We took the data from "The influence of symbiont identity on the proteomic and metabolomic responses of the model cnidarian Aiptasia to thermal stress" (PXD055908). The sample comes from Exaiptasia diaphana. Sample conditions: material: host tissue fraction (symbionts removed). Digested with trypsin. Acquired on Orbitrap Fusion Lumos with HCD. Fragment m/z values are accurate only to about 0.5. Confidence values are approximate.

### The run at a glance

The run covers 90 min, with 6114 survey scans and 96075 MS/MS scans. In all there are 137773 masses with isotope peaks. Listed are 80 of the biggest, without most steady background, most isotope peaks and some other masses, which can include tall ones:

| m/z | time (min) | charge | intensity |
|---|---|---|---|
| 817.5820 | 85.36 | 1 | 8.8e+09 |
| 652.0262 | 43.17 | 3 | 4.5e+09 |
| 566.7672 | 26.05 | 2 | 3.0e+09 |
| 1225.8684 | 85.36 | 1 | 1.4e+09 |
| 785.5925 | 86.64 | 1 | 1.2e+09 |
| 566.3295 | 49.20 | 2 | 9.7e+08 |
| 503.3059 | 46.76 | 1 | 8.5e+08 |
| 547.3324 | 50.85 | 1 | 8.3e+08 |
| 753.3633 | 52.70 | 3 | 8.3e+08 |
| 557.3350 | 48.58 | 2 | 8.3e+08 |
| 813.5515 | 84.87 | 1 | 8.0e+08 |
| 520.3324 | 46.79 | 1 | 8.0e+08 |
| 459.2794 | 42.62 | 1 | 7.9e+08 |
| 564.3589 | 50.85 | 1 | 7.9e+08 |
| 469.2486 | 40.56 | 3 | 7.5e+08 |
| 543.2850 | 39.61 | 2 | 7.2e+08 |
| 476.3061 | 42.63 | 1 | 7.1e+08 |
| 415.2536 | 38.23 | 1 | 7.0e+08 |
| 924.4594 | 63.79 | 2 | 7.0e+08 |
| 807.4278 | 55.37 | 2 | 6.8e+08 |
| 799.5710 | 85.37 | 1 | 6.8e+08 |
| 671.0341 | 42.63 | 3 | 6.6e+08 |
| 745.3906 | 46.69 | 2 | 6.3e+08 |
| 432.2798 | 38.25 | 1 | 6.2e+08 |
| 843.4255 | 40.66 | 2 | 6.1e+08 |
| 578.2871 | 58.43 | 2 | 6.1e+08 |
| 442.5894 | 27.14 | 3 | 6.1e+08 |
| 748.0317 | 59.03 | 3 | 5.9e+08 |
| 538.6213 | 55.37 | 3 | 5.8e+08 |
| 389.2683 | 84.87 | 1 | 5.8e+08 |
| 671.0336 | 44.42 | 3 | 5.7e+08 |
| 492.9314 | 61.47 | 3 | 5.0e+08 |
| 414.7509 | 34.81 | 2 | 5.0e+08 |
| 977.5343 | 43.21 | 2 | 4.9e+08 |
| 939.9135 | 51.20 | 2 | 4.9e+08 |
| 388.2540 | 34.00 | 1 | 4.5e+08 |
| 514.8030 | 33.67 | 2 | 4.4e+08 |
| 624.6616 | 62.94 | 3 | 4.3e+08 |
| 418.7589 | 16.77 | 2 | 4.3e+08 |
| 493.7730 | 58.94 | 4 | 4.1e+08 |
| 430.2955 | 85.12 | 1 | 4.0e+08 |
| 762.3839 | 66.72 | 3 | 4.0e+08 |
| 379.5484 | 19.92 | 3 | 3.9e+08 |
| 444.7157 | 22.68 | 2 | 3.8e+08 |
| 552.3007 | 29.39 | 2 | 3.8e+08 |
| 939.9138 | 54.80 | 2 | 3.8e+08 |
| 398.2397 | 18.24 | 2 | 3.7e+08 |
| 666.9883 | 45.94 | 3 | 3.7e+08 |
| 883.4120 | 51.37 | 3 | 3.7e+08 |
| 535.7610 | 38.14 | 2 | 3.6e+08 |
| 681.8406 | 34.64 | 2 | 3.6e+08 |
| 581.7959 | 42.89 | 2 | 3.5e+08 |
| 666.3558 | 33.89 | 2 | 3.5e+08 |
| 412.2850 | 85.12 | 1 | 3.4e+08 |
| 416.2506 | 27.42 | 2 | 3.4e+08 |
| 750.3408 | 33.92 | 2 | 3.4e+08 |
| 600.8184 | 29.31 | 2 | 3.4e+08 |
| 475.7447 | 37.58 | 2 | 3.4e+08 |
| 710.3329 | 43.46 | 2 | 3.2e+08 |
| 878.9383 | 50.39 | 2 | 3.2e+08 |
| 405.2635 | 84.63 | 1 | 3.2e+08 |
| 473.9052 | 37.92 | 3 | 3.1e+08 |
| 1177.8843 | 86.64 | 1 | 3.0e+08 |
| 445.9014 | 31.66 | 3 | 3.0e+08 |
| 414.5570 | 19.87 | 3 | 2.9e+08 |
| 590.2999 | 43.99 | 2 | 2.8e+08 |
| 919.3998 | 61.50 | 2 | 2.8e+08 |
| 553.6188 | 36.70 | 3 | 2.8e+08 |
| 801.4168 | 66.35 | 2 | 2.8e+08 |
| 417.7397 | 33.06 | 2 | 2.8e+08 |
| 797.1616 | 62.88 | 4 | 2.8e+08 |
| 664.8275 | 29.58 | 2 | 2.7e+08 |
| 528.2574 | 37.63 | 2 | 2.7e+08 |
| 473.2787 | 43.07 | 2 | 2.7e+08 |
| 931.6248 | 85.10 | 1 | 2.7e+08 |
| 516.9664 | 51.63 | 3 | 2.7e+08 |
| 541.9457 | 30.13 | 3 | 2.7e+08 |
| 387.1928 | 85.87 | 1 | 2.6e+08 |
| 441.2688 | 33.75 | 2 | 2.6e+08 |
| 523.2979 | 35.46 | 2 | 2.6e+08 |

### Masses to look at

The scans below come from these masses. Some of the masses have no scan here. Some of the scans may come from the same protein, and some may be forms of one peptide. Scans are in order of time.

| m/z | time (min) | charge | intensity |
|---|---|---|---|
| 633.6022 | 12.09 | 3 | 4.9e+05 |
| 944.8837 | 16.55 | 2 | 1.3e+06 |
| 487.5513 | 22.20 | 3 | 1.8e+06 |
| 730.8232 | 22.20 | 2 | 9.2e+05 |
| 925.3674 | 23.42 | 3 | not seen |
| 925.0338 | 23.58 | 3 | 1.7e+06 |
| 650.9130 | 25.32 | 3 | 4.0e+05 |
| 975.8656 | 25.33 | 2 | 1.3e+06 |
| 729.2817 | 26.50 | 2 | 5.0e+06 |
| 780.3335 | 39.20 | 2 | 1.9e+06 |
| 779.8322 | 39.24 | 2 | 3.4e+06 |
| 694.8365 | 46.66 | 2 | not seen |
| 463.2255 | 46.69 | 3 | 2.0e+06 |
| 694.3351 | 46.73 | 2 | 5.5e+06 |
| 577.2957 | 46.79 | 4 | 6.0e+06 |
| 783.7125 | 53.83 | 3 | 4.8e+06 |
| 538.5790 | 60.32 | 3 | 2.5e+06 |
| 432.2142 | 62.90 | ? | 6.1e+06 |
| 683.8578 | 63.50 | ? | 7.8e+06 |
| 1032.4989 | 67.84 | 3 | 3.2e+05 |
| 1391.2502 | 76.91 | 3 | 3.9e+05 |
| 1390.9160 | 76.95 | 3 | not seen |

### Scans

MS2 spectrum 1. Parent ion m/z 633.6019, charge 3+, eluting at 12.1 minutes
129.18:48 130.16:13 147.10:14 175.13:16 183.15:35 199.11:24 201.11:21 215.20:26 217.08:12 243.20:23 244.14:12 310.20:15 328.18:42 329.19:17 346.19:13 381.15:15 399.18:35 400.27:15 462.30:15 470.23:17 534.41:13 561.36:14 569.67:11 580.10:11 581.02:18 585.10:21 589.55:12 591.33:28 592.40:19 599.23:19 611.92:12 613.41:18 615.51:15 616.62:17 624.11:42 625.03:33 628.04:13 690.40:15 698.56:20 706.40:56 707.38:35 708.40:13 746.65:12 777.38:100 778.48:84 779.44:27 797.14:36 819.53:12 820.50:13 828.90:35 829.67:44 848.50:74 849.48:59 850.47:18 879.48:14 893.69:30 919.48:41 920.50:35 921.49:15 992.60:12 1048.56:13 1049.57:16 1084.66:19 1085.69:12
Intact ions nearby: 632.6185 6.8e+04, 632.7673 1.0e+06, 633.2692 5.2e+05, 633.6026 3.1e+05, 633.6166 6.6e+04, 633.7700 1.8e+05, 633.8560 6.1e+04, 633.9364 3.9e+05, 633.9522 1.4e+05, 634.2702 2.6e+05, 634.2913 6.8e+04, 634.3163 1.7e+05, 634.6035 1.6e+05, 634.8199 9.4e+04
Marked peaks: 175.13 y1, 616.62 y10 2+, 698.56 y11 2+, 828.90 y13 2+, 893.69 y14 2+, 243.20 b2, 462.30 b7-H2O 2+, 215.20 a2
Call: IETC(+57.02)YNC(+57.02)GEKGHM(+15.99)QR, 70% / something unlisted, 30%
Protein: CCHC-type domain-containing protein (A0A913WSU7), if the peptide is right

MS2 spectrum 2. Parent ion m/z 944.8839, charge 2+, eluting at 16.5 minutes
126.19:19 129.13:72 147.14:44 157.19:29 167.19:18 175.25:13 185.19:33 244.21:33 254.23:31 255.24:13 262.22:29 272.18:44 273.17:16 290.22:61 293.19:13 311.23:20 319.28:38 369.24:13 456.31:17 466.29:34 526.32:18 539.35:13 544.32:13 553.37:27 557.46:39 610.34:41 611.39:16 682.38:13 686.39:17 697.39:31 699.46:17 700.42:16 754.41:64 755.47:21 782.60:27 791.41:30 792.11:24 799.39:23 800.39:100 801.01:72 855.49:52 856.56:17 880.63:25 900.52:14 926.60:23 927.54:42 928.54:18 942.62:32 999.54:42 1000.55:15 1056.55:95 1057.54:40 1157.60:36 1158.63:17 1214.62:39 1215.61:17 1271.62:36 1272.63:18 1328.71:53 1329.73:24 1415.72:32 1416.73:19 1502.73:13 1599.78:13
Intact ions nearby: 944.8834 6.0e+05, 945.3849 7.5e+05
Marked peaks: 147.14 y1, 319.28 y3, 466.29 y4, 553.37 y5, 610.34 y6, 697.39 y7, 754.41 y8, 855.49 y9, 942.62 y10, 999.54 y11, 1056.55 y12, 1157.60 y13, 1214.62 y14, 1271.62 y15, 1328.71 y16, 1415.72 y17, 1502.73 y18, 1599.78 y19, 800.39 y19 2+, 880.63 y20 2+, 290.22 b2, 129.13 y1-H2O, 244.21 y2-H2O, 699.46 y17-H2O 2+, 272.18 b2-H2O, 369.24 b3-H2O, 456.31 b4-H2O, 262.22 y2 or a2, 611.39 y6 13C, 755.47 y8 13C, 856.56 y9 13C, 1000.55 y11 13C, 1057.54 y12 13C, 1158.63 y13 13C, 1215.61 y14 13C, 1272.63 y15 13C, 1329.73 y16 13C, 1416.73 y17 13C
Call: EC(+57.02)PSSGGGTGGSTGSGSFGDK, 99%
Protein: CCHC-type domain-containing protein (A0A913WSU7)

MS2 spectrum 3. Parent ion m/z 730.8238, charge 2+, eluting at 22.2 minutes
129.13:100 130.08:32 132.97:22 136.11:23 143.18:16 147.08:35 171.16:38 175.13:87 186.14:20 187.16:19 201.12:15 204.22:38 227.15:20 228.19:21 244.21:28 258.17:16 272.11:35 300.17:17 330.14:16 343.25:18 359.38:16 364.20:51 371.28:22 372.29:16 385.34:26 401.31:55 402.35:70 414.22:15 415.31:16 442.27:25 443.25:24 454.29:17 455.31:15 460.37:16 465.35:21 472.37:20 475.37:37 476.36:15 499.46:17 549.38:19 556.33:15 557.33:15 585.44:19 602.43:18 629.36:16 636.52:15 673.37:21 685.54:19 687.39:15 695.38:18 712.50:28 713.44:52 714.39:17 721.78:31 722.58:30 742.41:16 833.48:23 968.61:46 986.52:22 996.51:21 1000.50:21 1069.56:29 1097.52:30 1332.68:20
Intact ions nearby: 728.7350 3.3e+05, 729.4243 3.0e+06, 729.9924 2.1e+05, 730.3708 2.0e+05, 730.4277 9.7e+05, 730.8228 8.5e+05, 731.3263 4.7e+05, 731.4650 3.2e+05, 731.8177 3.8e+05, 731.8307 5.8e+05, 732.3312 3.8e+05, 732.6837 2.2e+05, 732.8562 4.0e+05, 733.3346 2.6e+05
Marked peaks: 147.08 y1, 204.22 y2, 364.20 y3, 465.35 y4, 986.52 y8, 475.37 b4, 673.37 b6, 833.48 b7, 996.51 b8, 1097.52 b9, 549.38 b9 2+, 629.36 b10 2+, 129.13 y1-H2O, 343.25 b3-H2O, 1069.56 a9, 186.14 a2 or y2-H2O, 721.78 precursor-H2O 2+, 136.11 immonium Y, 476.36 b4 13C
Call: GRFNPTC(+57.02)YTC(+57.02)GK, 99%
Protein: CCHC-type domain-containing protein (A0A913WSU7)

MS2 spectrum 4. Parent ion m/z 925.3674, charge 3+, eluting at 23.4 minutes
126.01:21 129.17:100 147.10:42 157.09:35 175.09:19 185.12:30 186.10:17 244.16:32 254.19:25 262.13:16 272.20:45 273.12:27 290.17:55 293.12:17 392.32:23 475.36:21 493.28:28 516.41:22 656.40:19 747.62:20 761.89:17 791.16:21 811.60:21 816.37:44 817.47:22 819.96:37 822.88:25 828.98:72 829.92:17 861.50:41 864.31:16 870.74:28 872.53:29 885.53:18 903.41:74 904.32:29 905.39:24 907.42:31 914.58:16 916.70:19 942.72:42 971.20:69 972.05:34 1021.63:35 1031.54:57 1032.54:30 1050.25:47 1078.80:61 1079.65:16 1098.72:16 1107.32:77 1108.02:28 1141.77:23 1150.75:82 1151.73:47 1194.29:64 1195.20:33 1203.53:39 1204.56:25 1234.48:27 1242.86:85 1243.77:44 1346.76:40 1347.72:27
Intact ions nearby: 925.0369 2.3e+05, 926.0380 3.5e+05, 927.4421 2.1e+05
Marked peaks: 175.09 y1, 392.32 y3, 493.28 y4, 656.40 y5, 816.37 y6, 903.41 y7, 1031.54 y8, 516.41 y8 2+, 1203.53 y10, 819.96 y15 2+, 870.74 y16 2+, 942.72 y18 2+, 971.20 y19 2+, 1021.63 y20 2+, 1050.25 y21 2+, 1078.80 y22 2+, 1107.32 y23 2+, 1150.75 y24 2+, 1194.29 y25 2+, 1242.86 y26 2+, 828.98 y26 3+, 290.17 b2, 157.09 y1-H2O, 475.36 y4-H2O, 262.13 a2, 817.47 y6 13C, 904.32 y7 13C, 1032.54 y8 13C, 1204.56 y10 13C
Call: EC(+57.02)PSSGGGTGGSTGSGSFGDKSC(+57.02)YTC(+57.02)GR via the M+1 peak, 99%
Protein: CCHC-type domain-containing protein (A0A913WSU7)

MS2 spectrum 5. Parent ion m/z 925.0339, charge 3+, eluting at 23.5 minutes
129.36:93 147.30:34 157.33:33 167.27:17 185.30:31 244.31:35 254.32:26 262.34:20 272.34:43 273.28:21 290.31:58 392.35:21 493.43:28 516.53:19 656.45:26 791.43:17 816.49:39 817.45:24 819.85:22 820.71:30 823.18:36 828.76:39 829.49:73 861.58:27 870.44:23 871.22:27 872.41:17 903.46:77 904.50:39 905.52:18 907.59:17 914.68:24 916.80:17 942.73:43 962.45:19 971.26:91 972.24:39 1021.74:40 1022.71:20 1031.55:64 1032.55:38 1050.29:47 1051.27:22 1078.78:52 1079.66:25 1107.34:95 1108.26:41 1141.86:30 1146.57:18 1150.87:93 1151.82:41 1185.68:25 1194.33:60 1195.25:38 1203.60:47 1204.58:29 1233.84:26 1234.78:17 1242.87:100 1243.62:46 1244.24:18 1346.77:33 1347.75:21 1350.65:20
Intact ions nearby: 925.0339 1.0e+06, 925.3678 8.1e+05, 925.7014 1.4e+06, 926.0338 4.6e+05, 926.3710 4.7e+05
Against scan 2, the neutral mass is about 884.33 Da heavier. The peaks in common include that scan's b2. Moved by the same mass, divided by the ion's charge: that scan's y1 to 1031.55 (y8 here), y3 to 1203.60 (y10 here), y4 to 1350.65 (y11 here), y19 2+ to 1242.87 (y26 2+ here).
Marked peaks: 392.35 y3, 493.43 y4, 656.45 y5, 816.49 y6, 903.46 y7, 1031.55 y8, 516.53 y8 2+, 1146.57 y9, 1203.60 y10, 1350.65 y11, 791.43 y14 2+, 819.85 y15 2+, 870.44 y16 2+, 942.73 y18 2+, 971.26 y19 2+, 1021.74 y20 2+, 1050.29 y21 2+, 1078.78 y22 2+, 1107.34 y23 2+, 1150.87 y24 2+, 1194.33 y25 2+, 1242.87 y26 2+, 828.76 y26 3+, 290.31 b2, 861.58 y16-H2O 2+, 1233.84 y26-H2O 2+, 817.45 y6 13C, 904.50 y7 13C, 1032.55 y8 13C, 1204.58 y10 13C
Call: EC(+57.02)PSSGGGTGGSTGSGSFGDKSC(+57.02)YTC(+57.02)GR, 99%
Protein: CCHC-type domain-containing protein (A0A913WSU7)

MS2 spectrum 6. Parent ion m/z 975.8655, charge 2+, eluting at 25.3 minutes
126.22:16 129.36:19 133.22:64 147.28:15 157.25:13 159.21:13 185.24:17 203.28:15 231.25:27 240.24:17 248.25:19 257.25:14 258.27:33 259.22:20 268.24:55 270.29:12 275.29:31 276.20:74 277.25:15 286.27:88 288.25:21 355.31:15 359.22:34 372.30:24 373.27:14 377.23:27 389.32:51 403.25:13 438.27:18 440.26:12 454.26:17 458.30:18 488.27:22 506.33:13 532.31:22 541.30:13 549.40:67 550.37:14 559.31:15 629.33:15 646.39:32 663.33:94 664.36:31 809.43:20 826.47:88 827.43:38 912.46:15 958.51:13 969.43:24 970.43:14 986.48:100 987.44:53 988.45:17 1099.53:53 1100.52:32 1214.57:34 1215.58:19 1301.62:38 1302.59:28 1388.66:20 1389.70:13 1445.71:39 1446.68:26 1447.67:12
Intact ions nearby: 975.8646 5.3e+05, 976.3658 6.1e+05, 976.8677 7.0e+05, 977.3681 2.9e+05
Marked peaks: 147.28 y1, 275.29 y2, 389.32 y3, 549.40 y4, 663.33 y5, 826.47 y6, 986.48 y7, 1099.53 y8, 1214.57 y9, 1301.62 y10, 1388.66 y11, 1445.71 y12, 276.20 b2, 377.23 b3, 506.33 b4, 257.25 y2-H2O, 372.30 y3-NH3, 532.31 y4-NH3, 646.39 y5-NH3, 809.43 y6-NH3, 969.43 y7-NH3, 359.22 b3-H2O, 488.27 b4-H2O, 248.25 a2, 258.27 y2-NH3 or b2-H2O, 664.36 y5 13C, 827.43 y6 13C, 970.43 y7-NH3 13C, 987.44 y7 13C, 1100.52 y8 13C, 1215.58 y9 13C, 1302.59 y10 13C, 1389.70 y11 13C, 1446.68 y12 13C
Call: DC(+57.02)TEGSSDLC(+57.02)YNC(+57.02)NQK, 99%
Protein: CCHC-type domain-containing protein (A0A913WSU7)

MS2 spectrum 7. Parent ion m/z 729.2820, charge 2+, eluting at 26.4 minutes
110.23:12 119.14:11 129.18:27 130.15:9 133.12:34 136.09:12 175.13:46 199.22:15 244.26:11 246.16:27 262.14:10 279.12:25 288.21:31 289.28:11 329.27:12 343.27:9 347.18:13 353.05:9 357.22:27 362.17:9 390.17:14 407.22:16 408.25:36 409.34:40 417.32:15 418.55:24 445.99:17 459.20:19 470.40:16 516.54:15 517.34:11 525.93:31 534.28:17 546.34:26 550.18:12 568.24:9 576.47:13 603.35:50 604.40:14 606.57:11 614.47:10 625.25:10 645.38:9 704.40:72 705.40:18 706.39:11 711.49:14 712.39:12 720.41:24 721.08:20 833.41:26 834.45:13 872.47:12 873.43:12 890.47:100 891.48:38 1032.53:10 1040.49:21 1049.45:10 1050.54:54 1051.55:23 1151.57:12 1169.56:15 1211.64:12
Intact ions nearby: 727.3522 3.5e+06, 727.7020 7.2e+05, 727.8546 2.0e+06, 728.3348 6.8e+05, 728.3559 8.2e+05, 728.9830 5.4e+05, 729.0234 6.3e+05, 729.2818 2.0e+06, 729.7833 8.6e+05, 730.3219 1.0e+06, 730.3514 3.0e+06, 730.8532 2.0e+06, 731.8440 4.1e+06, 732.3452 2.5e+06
Marked peaks: 175.13 y1, 246.16 y2, 409.34 y3, 546.34 y4, 603.35 y5, 704.40 y6, 833.41 y7, 417.32 y7 2+, 890.47 y8, 445.99 y8 2+, 1050.54 y9, 525.93 y9 2+, 1151.57 y10, 576.47 y10 2+, 408.25 b3, 568.24 b4, 625.25 b5, 1049.45 b9, 872.47 y8-H2O, 1032.53 y9-H2O, 390.17 b3-H2O, 550.18 b4-H2O, 279.12 a2, 720.41 precursor-H2O 2+, 110.23 immonium H, 136.09 immonium Y, 604.40 y5 13C, 705.40 y6 13C, 834.45 y7 13C, 891.48 y8 13C, 1051.55 y9 13C
Call: C(+39.99)YTC(+57.02)GETGHYAR, 75% / something unlisted, 25%
Protein: CCHC-type domain-containing protein (A0A913WSU7), if the peptide is right

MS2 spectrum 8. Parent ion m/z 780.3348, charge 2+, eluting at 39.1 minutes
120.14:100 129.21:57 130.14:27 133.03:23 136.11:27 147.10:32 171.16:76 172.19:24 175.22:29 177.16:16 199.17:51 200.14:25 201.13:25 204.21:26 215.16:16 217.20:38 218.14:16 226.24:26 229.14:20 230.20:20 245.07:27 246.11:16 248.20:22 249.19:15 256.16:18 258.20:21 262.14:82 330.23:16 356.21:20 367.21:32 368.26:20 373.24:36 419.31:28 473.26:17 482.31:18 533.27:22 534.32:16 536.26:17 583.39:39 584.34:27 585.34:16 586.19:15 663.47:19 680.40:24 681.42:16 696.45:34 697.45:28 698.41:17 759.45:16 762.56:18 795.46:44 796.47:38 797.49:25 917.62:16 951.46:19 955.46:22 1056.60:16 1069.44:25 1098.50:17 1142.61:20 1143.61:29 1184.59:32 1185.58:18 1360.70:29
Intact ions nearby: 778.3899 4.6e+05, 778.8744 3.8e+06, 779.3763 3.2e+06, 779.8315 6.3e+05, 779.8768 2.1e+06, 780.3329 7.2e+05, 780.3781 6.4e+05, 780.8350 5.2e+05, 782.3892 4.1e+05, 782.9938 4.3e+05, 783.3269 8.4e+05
Marked peaks: 147.10 y1, 248.20 y2, 419.31 y4, 533.27 y5, 680.40 y6, 795.46 y7, 955.46 y8, 1069.44 y9, 1184.59 y10, 262.14 b2, 129.21 y1-H2O, 663.47 y6-NH3, 245.07 b2-NH3, 473.26 b4-NH3, 1185.58 y10 13C
Call: FNLDNC(+57.02)DFNGNTK via the M+1 peak, 99%
Protein: MAM domain-containing protein (A0A913XEE5)

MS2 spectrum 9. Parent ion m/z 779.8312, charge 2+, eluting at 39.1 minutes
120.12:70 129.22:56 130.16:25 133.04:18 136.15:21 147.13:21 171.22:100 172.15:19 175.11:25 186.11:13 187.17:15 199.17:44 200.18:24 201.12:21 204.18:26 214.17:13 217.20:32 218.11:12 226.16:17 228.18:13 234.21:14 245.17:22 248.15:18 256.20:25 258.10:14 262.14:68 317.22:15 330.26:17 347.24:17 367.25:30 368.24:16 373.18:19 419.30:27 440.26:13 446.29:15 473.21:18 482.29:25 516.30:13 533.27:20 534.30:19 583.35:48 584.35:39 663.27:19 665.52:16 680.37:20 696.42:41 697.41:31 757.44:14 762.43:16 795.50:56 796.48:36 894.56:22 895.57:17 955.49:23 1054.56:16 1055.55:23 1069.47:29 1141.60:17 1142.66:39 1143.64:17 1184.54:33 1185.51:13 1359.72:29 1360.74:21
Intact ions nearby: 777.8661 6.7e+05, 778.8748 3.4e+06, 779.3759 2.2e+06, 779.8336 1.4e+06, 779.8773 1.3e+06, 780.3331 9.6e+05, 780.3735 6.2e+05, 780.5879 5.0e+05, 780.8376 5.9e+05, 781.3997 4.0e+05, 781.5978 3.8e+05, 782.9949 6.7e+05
Marked peaks: 147.13 y1, 248.15 y2, 419.30 y4, 533.27 y5, 680.37 y6, 795.50 y7, 955.49 y8, 1069.47 y9, 1184.54 y10, 262.14 b2, 129.22 y1-H2O, 516.30 y5-NH3, 245.17 b2-NH3, 473.21 b4-NH3, 234.21 a2, 347.24 a3, 796.48 y7 13C, 1185.51 y10 13C
Call: FNLDNC(+57.02)DFNGNTK, 99%
Protein: MAM domain-containing protein (A0A913XEE5)

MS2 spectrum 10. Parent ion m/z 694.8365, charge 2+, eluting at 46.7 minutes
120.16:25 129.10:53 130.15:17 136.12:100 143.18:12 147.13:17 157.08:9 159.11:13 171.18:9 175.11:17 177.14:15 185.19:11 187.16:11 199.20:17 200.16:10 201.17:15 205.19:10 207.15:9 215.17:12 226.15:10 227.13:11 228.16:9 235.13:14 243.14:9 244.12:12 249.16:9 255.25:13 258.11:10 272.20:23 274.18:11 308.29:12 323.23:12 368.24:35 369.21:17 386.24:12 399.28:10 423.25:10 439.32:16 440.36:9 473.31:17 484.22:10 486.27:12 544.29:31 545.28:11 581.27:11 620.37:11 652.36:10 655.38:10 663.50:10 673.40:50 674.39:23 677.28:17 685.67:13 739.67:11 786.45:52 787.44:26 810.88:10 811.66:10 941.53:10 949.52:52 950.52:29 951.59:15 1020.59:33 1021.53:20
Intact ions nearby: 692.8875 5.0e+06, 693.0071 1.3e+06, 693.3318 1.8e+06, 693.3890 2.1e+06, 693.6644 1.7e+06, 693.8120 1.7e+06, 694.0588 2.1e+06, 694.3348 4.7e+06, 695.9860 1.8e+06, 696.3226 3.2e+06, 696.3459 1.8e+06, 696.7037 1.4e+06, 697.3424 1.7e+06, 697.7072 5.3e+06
Marked peaks: 175.11 y1, 272.20 y2, 386.24 y3, 473.31 y4, 544.29 y5, 673.40 y6, 786.45 y7, 949.52 y8, 1020.59 y9, 205.19 b2, 368.24 b3, 439.32 b4, 655.38 y6-H2O, 187.16 b2-H2O, 177.14 a2, 685.67 precursor-H2O 2+, 120.16 immonium F, 136.12 immonium Y, 545.28 y5 13C, 674.39 y6 13C, 787.44 y7 13C, 950.52 y8 13C, 1021.53 y9 13C
Call: GFYAYIEASNPR via the M+1 peak, 99%
Protein: MAM domain-containing protein (A0A913XEE5)

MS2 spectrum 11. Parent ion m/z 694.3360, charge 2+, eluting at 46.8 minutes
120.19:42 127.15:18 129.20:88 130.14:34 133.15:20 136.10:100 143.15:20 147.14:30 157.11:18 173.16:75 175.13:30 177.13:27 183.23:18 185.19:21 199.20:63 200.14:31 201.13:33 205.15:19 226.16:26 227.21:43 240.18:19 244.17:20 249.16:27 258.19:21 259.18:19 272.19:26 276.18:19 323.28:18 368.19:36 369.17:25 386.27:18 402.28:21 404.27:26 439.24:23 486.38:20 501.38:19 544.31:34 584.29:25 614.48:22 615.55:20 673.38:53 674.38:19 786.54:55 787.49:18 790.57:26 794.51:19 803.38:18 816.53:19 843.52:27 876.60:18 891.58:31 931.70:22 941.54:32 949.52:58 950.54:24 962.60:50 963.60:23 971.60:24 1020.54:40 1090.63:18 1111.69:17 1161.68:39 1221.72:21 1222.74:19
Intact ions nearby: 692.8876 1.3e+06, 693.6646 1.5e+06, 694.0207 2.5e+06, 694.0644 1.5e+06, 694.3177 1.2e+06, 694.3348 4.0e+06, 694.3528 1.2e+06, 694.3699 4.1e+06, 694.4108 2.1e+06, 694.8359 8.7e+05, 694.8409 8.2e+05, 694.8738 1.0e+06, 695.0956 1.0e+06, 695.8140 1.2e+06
Marked peaks: 175.13 y1, 272.19 y2, 386.27 y3, 544.31 y5, 673.38 y6, 786.54 y7, 949.52 y8, 1020.54 y9, 205.15 b2, 368.19 b3, 439.24 b4, 157.11 y1-H2O, 584.29 b5-H2O, 177.13 a2, 120.19 immonium F, 136.10 immonium Y, 674.38 y6 13C, 787.49 y7 13C, 950.54 y8 13C
Call: GFYAYIEASNPR, 99%
Protein: MAM domain-containing protein (A0A913XEE5)

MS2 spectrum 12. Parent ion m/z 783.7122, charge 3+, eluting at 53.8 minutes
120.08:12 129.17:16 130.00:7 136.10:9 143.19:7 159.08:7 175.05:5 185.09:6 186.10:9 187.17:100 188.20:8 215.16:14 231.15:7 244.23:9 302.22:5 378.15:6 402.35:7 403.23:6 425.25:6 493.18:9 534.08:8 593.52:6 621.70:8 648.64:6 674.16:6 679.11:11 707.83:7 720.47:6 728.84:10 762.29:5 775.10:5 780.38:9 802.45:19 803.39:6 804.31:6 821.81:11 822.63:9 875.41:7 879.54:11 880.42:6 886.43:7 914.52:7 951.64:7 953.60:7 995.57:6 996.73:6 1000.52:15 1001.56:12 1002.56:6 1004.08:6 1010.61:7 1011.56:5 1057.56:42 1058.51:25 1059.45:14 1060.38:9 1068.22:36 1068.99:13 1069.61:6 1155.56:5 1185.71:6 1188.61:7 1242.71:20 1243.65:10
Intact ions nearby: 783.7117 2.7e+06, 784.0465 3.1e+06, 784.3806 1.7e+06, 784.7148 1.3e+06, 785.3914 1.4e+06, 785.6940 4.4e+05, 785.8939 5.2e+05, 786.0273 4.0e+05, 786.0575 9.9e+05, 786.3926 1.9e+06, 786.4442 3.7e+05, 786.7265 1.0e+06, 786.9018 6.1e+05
Marked peaks: 244.23 y2, 402.35 y4, 802.45 y8, 1000.52 y10, 1057.56 y11, 1185.71 y12, 593.52 y12 2+, 1242.71 y13, 728.84 y15 2+, 821.81 y16 2+, 879.54 y17 2+, 1010.61 y19 2+, 1068.22 y20 2+, 215.16 b2, 129.17 y1-H2O, 886.43 y9-NH3, 875.41 b7-H2O, 187.17 a2, 302.22 a3, 120.08 immonium F, 159.08 immonium W, 803.39 y8 13C, 1001.56 y10 13C, 1058.51 y11 13C, 1243.65 y13 13C
Call: TIDDFDWTLGKGPTPSESTGPK, 99%
Protein: MAM domain-containing protein (A0A913XEE5)

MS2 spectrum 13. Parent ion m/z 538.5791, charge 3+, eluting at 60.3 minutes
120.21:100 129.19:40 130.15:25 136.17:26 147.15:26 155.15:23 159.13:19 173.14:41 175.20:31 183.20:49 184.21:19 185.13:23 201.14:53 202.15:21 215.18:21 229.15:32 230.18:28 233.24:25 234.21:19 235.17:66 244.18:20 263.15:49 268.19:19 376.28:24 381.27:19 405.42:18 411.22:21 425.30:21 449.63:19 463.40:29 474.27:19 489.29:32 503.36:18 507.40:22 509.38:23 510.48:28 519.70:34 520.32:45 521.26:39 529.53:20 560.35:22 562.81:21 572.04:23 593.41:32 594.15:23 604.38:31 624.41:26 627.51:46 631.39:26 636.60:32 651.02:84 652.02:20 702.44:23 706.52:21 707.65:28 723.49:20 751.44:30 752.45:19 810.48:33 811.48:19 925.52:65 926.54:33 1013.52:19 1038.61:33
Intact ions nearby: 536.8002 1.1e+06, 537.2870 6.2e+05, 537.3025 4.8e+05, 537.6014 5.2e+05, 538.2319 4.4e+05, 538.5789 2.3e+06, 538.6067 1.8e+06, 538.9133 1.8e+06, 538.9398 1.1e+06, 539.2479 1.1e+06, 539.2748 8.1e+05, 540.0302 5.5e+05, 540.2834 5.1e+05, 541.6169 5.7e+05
Marked peaks: 175.20 y1, 489.29 y3, 604.38 y4, 751.44 y5, 1013.52 y7, 507.40 y7 2+, 572.04 y8 2+, 636.60 y9 2+, 120.21 immonium F, 159.13 immonium W, 752.45 y5 13C
Call: NDLEEDFFDWKR, 99%
Protein: MAM domain-containing protein (A0A913XEE5)

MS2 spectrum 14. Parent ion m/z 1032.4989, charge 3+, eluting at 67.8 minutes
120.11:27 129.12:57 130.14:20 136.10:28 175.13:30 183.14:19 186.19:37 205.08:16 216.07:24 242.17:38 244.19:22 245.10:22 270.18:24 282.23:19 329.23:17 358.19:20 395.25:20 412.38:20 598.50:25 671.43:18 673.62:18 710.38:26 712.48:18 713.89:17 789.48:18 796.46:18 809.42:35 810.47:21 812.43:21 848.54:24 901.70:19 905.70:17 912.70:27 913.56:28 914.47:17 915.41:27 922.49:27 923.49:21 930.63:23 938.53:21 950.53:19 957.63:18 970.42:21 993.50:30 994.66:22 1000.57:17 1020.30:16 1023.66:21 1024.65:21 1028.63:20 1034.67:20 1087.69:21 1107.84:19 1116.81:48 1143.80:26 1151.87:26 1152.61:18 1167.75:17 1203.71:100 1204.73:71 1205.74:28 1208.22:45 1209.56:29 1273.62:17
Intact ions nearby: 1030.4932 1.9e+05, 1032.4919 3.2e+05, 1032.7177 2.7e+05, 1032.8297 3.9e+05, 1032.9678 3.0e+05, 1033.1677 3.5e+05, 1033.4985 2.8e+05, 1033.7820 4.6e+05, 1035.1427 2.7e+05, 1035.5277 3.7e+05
Marked peaks: nothing assigned
Call: no confident match

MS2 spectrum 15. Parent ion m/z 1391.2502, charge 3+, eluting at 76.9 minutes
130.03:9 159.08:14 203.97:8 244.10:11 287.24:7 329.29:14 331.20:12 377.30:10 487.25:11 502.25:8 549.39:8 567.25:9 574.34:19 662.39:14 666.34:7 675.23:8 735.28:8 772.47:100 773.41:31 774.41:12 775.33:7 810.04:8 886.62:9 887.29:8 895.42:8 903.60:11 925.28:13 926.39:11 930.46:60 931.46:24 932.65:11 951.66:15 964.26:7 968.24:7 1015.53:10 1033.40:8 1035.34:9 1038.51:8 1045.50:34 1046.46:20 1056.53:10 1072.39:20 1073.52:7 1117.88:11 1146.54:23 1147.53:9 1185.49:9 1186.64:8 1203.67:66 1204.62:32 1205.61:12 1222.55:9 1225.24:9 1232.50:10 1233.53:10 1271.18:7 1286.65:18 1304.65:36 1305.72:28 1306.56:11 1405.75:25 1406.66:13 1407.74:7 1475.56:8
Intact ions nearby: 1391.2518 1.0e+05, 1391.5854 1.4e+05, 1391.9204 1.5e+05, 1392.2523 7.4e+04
Marked peaks: 329.29 y3, 487.25 y5, 244.10 y5 2+, 574.34 y6, 675.23 y7, 772.47 y8, 930.46 y10, 1045.50 y11, 1146.54 y12, 1203.67 y13, 1304.65 y14, 1405.75 y15, 567.25 b5, 925.28 b8, 1072.39 b9, 1232.50 b10, 1475.56 b12, 903.60 b15 2+, 1185.49 y13-H2O, 1286.65 y14-H2O, 287.24 b3-H2O, 159.08 immonium W, 773.41 y8 13C, 931.46 y10 13C, 1046.46 y11 13C, 1073.52 b9 13C, 1147.53 y12 13C, 1204.62 y13 13C, 1305.72 y14 13C, 1406.66 y15 13C
Call: GSC(+57.02)DFDKDFC(+57.02)GWSQDILGDNFDWTTGTDGTPTSGTGPR via the M+1 peak, 90%
Protein: MAM domain-containing protein (A0A913XEE5)

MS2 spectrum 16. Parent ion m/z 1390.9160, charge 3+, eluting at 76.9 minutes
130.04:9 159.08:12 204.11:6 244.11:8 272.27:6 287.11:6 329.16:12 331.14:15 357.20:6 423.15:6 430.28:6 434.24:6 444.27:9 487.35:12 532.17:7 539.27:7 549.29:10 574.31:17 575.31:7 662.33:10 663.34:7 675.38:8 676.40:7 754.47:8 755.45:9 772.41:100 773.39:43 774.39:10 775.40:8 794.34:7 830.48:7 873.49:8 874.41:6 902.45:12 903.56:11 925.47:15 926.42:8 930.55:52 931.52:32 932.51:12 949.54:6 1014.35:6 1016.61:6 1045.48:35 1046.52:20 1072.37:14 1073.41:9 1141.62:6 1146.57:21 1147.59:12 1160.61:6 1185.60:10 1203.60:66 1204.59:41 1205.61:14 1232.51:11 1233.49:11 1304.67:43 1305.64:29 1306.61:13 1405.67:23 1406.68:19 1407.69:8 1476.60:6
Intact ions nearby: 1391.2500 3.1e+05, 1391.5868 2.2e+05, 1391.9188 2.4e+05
Marked peaks: 272.27 y2, 329.16 y3, 430.28 y4, 487.35 y5, 244.11 y5 2+, 574.31 y6, 675.38 y7, 772.41 y8, 873.49 y9, 930.55 y10, 1045.48 y11, 1146.57 y12, 1203.60 y13, 1304.67 y14, 1405.67 y15, 925.47 b8, 1072.37 b9, 1232.51 b10, 1016.61 b17 2+, 1233.49 b21 2+, 754.47 y8-H2O, 755.45 y8-NH3, 1185.60 y13-H2O, 287.11 b3-H2O, 549.29 b5-H2O, 539.27 a5, 159.08 immonium W, 575.31 y6 13C, 773.39 y8 13C, 926.42 b8 13C, 931.52 y10 13C, 1046.52 y11 13C, 1073.41 b9 13C, 1147.59 y12 13C, 1204.59 y13 13C, 1305.64 y14 13C, 1406.68 y15 13C
Call: GSC(+57.02)DFDKDFC(+57.02)GWSQDILGDNFDWTTGTDGTPTSGTGPR, 99%
Protein: MAM domain-containing protein (A0A913XEE5)

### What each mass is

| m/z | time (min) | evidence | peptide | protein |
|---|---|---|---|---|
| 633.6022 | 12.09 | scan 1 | IETC(+57.02)YNC(+57.02)GEKGHM(+15.99)QR (uncertain) | CCHC-type domain-containing protein (A0A913WSU7), if the peptide is right |
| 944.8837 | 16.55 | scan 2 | EC(+57.02)PSSGGGTGGSTGSGSFGDK | CCHC-type domain-containing protein (A0A913WSU7) |
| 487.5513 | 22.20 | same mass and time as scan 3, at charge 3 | GRFNPTC(+57.02)YTC(+57.02)GK | CCHC-type domain-containing protein (A0A913WSU7) |
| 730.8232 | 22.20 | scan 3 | GRFNPTC(+57.02)YTC(+57.02)GK | CCHC-type domain-containing protein (A0A913WSU7) |
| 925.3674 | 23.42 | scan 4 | EC(+57.02)PSSGGGTGGSTGSGSFGDKSC(+57.02)YTC(+57.02)GR via the M+1 peak | CCHC-type domain-containing protein (A0A913WSU7) |
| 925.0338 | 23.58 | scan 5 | EC(+57.02)PSSGGGTGGSTGSGSFGDKSC(+57.02)YTC(+57.02)GR | CCHC-type domain-containing protein (A0A913WSU7) |
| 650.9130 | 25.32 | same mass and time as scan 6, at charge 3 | DC(+57.02)TEGSSDLC(+57.02)YNC(+57.02)NQK | CCHC-type domain-containing protein (A0A913WSU7) |
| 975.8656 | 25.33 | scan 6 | DC(+57.02)TEGSSDLC(+57.02)YNC(+57.02)NQK | CCHC-type domain-containing protein (A0A913WSU7) |
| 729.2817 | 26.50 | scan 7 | C(+39.99)YTC(+57.02)GETGHYAR (uncertain) | CCHC-type domain-containing protein (A0A913WSU7), if the peptide is right |
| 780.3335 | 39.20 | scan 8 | FNLDNC(+57.02)DFNGNTK via the M+1 peak | MAM domain-containing protein (A0A913XEE5) |
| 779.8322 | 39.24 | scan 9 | FNLDNC(+57.02)DFNGNTK | MAM domain-containing protein (A0A913XEE5) |
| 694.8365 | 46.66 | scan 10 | GFYAYIEASNPR via the M+1 peak | MAM domain-containing protein (A0A913XEE5) |
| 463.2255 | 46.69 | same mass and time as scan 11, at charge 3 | GFYAYIEASNPR | MAM domain-containing protein (A0A913XEE5) |
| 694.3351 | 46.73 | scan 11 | GFYAYIEASNPR | MAM domain-containing protein (A0A913XEE5) |
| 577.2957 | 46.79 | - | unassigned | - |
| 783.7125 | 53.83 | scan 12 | TIDDFDWTLGKGPTPSESTGPK | MAM domain-containing protein (A0A913XEE5) |
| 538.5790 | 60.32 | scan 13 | NDLEEDFFDWKR | MAM domain-containing protein (A0A913XEE5) |
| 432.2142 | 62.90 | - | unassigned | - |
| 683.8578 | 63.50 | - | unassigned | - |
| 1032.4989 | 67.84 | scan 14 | unassigned | - |
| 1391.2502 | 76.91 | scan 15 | GSC(+57.02)DFDKDFC(+57.02)GWSQDILGDNFDWTTGTDGTPTSGTGPR via the M+1 peak | MAM domain-containing protein (A0A913XEE5) |
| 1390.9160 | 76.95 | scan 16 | GSC(+57.02)DFDKDFC(+57.02)GWSQDILGDNFDWTTGTDGTPTSGTGPR | MAM domain-containing protein (A0A913XEE5) |

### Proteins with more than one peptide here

- Scans 2, 3, 4, 5 and 6: 4 peptides of CCHC-type domain-containing protein (A0A913WSU7). These scans cover residues 18-45, 74-89 and 122-133 of its 214 residues. Scans 1 and 7 may belong here too.
- Scans 8, 9, 10, 11, 12, 13, 15 and 16: 5 peptides of MAM domain-containing protein (A0A913XEE5). These scans cover residues 217-254, 405-426, 583-594, 739-751 and 786-797 of its 904 residues.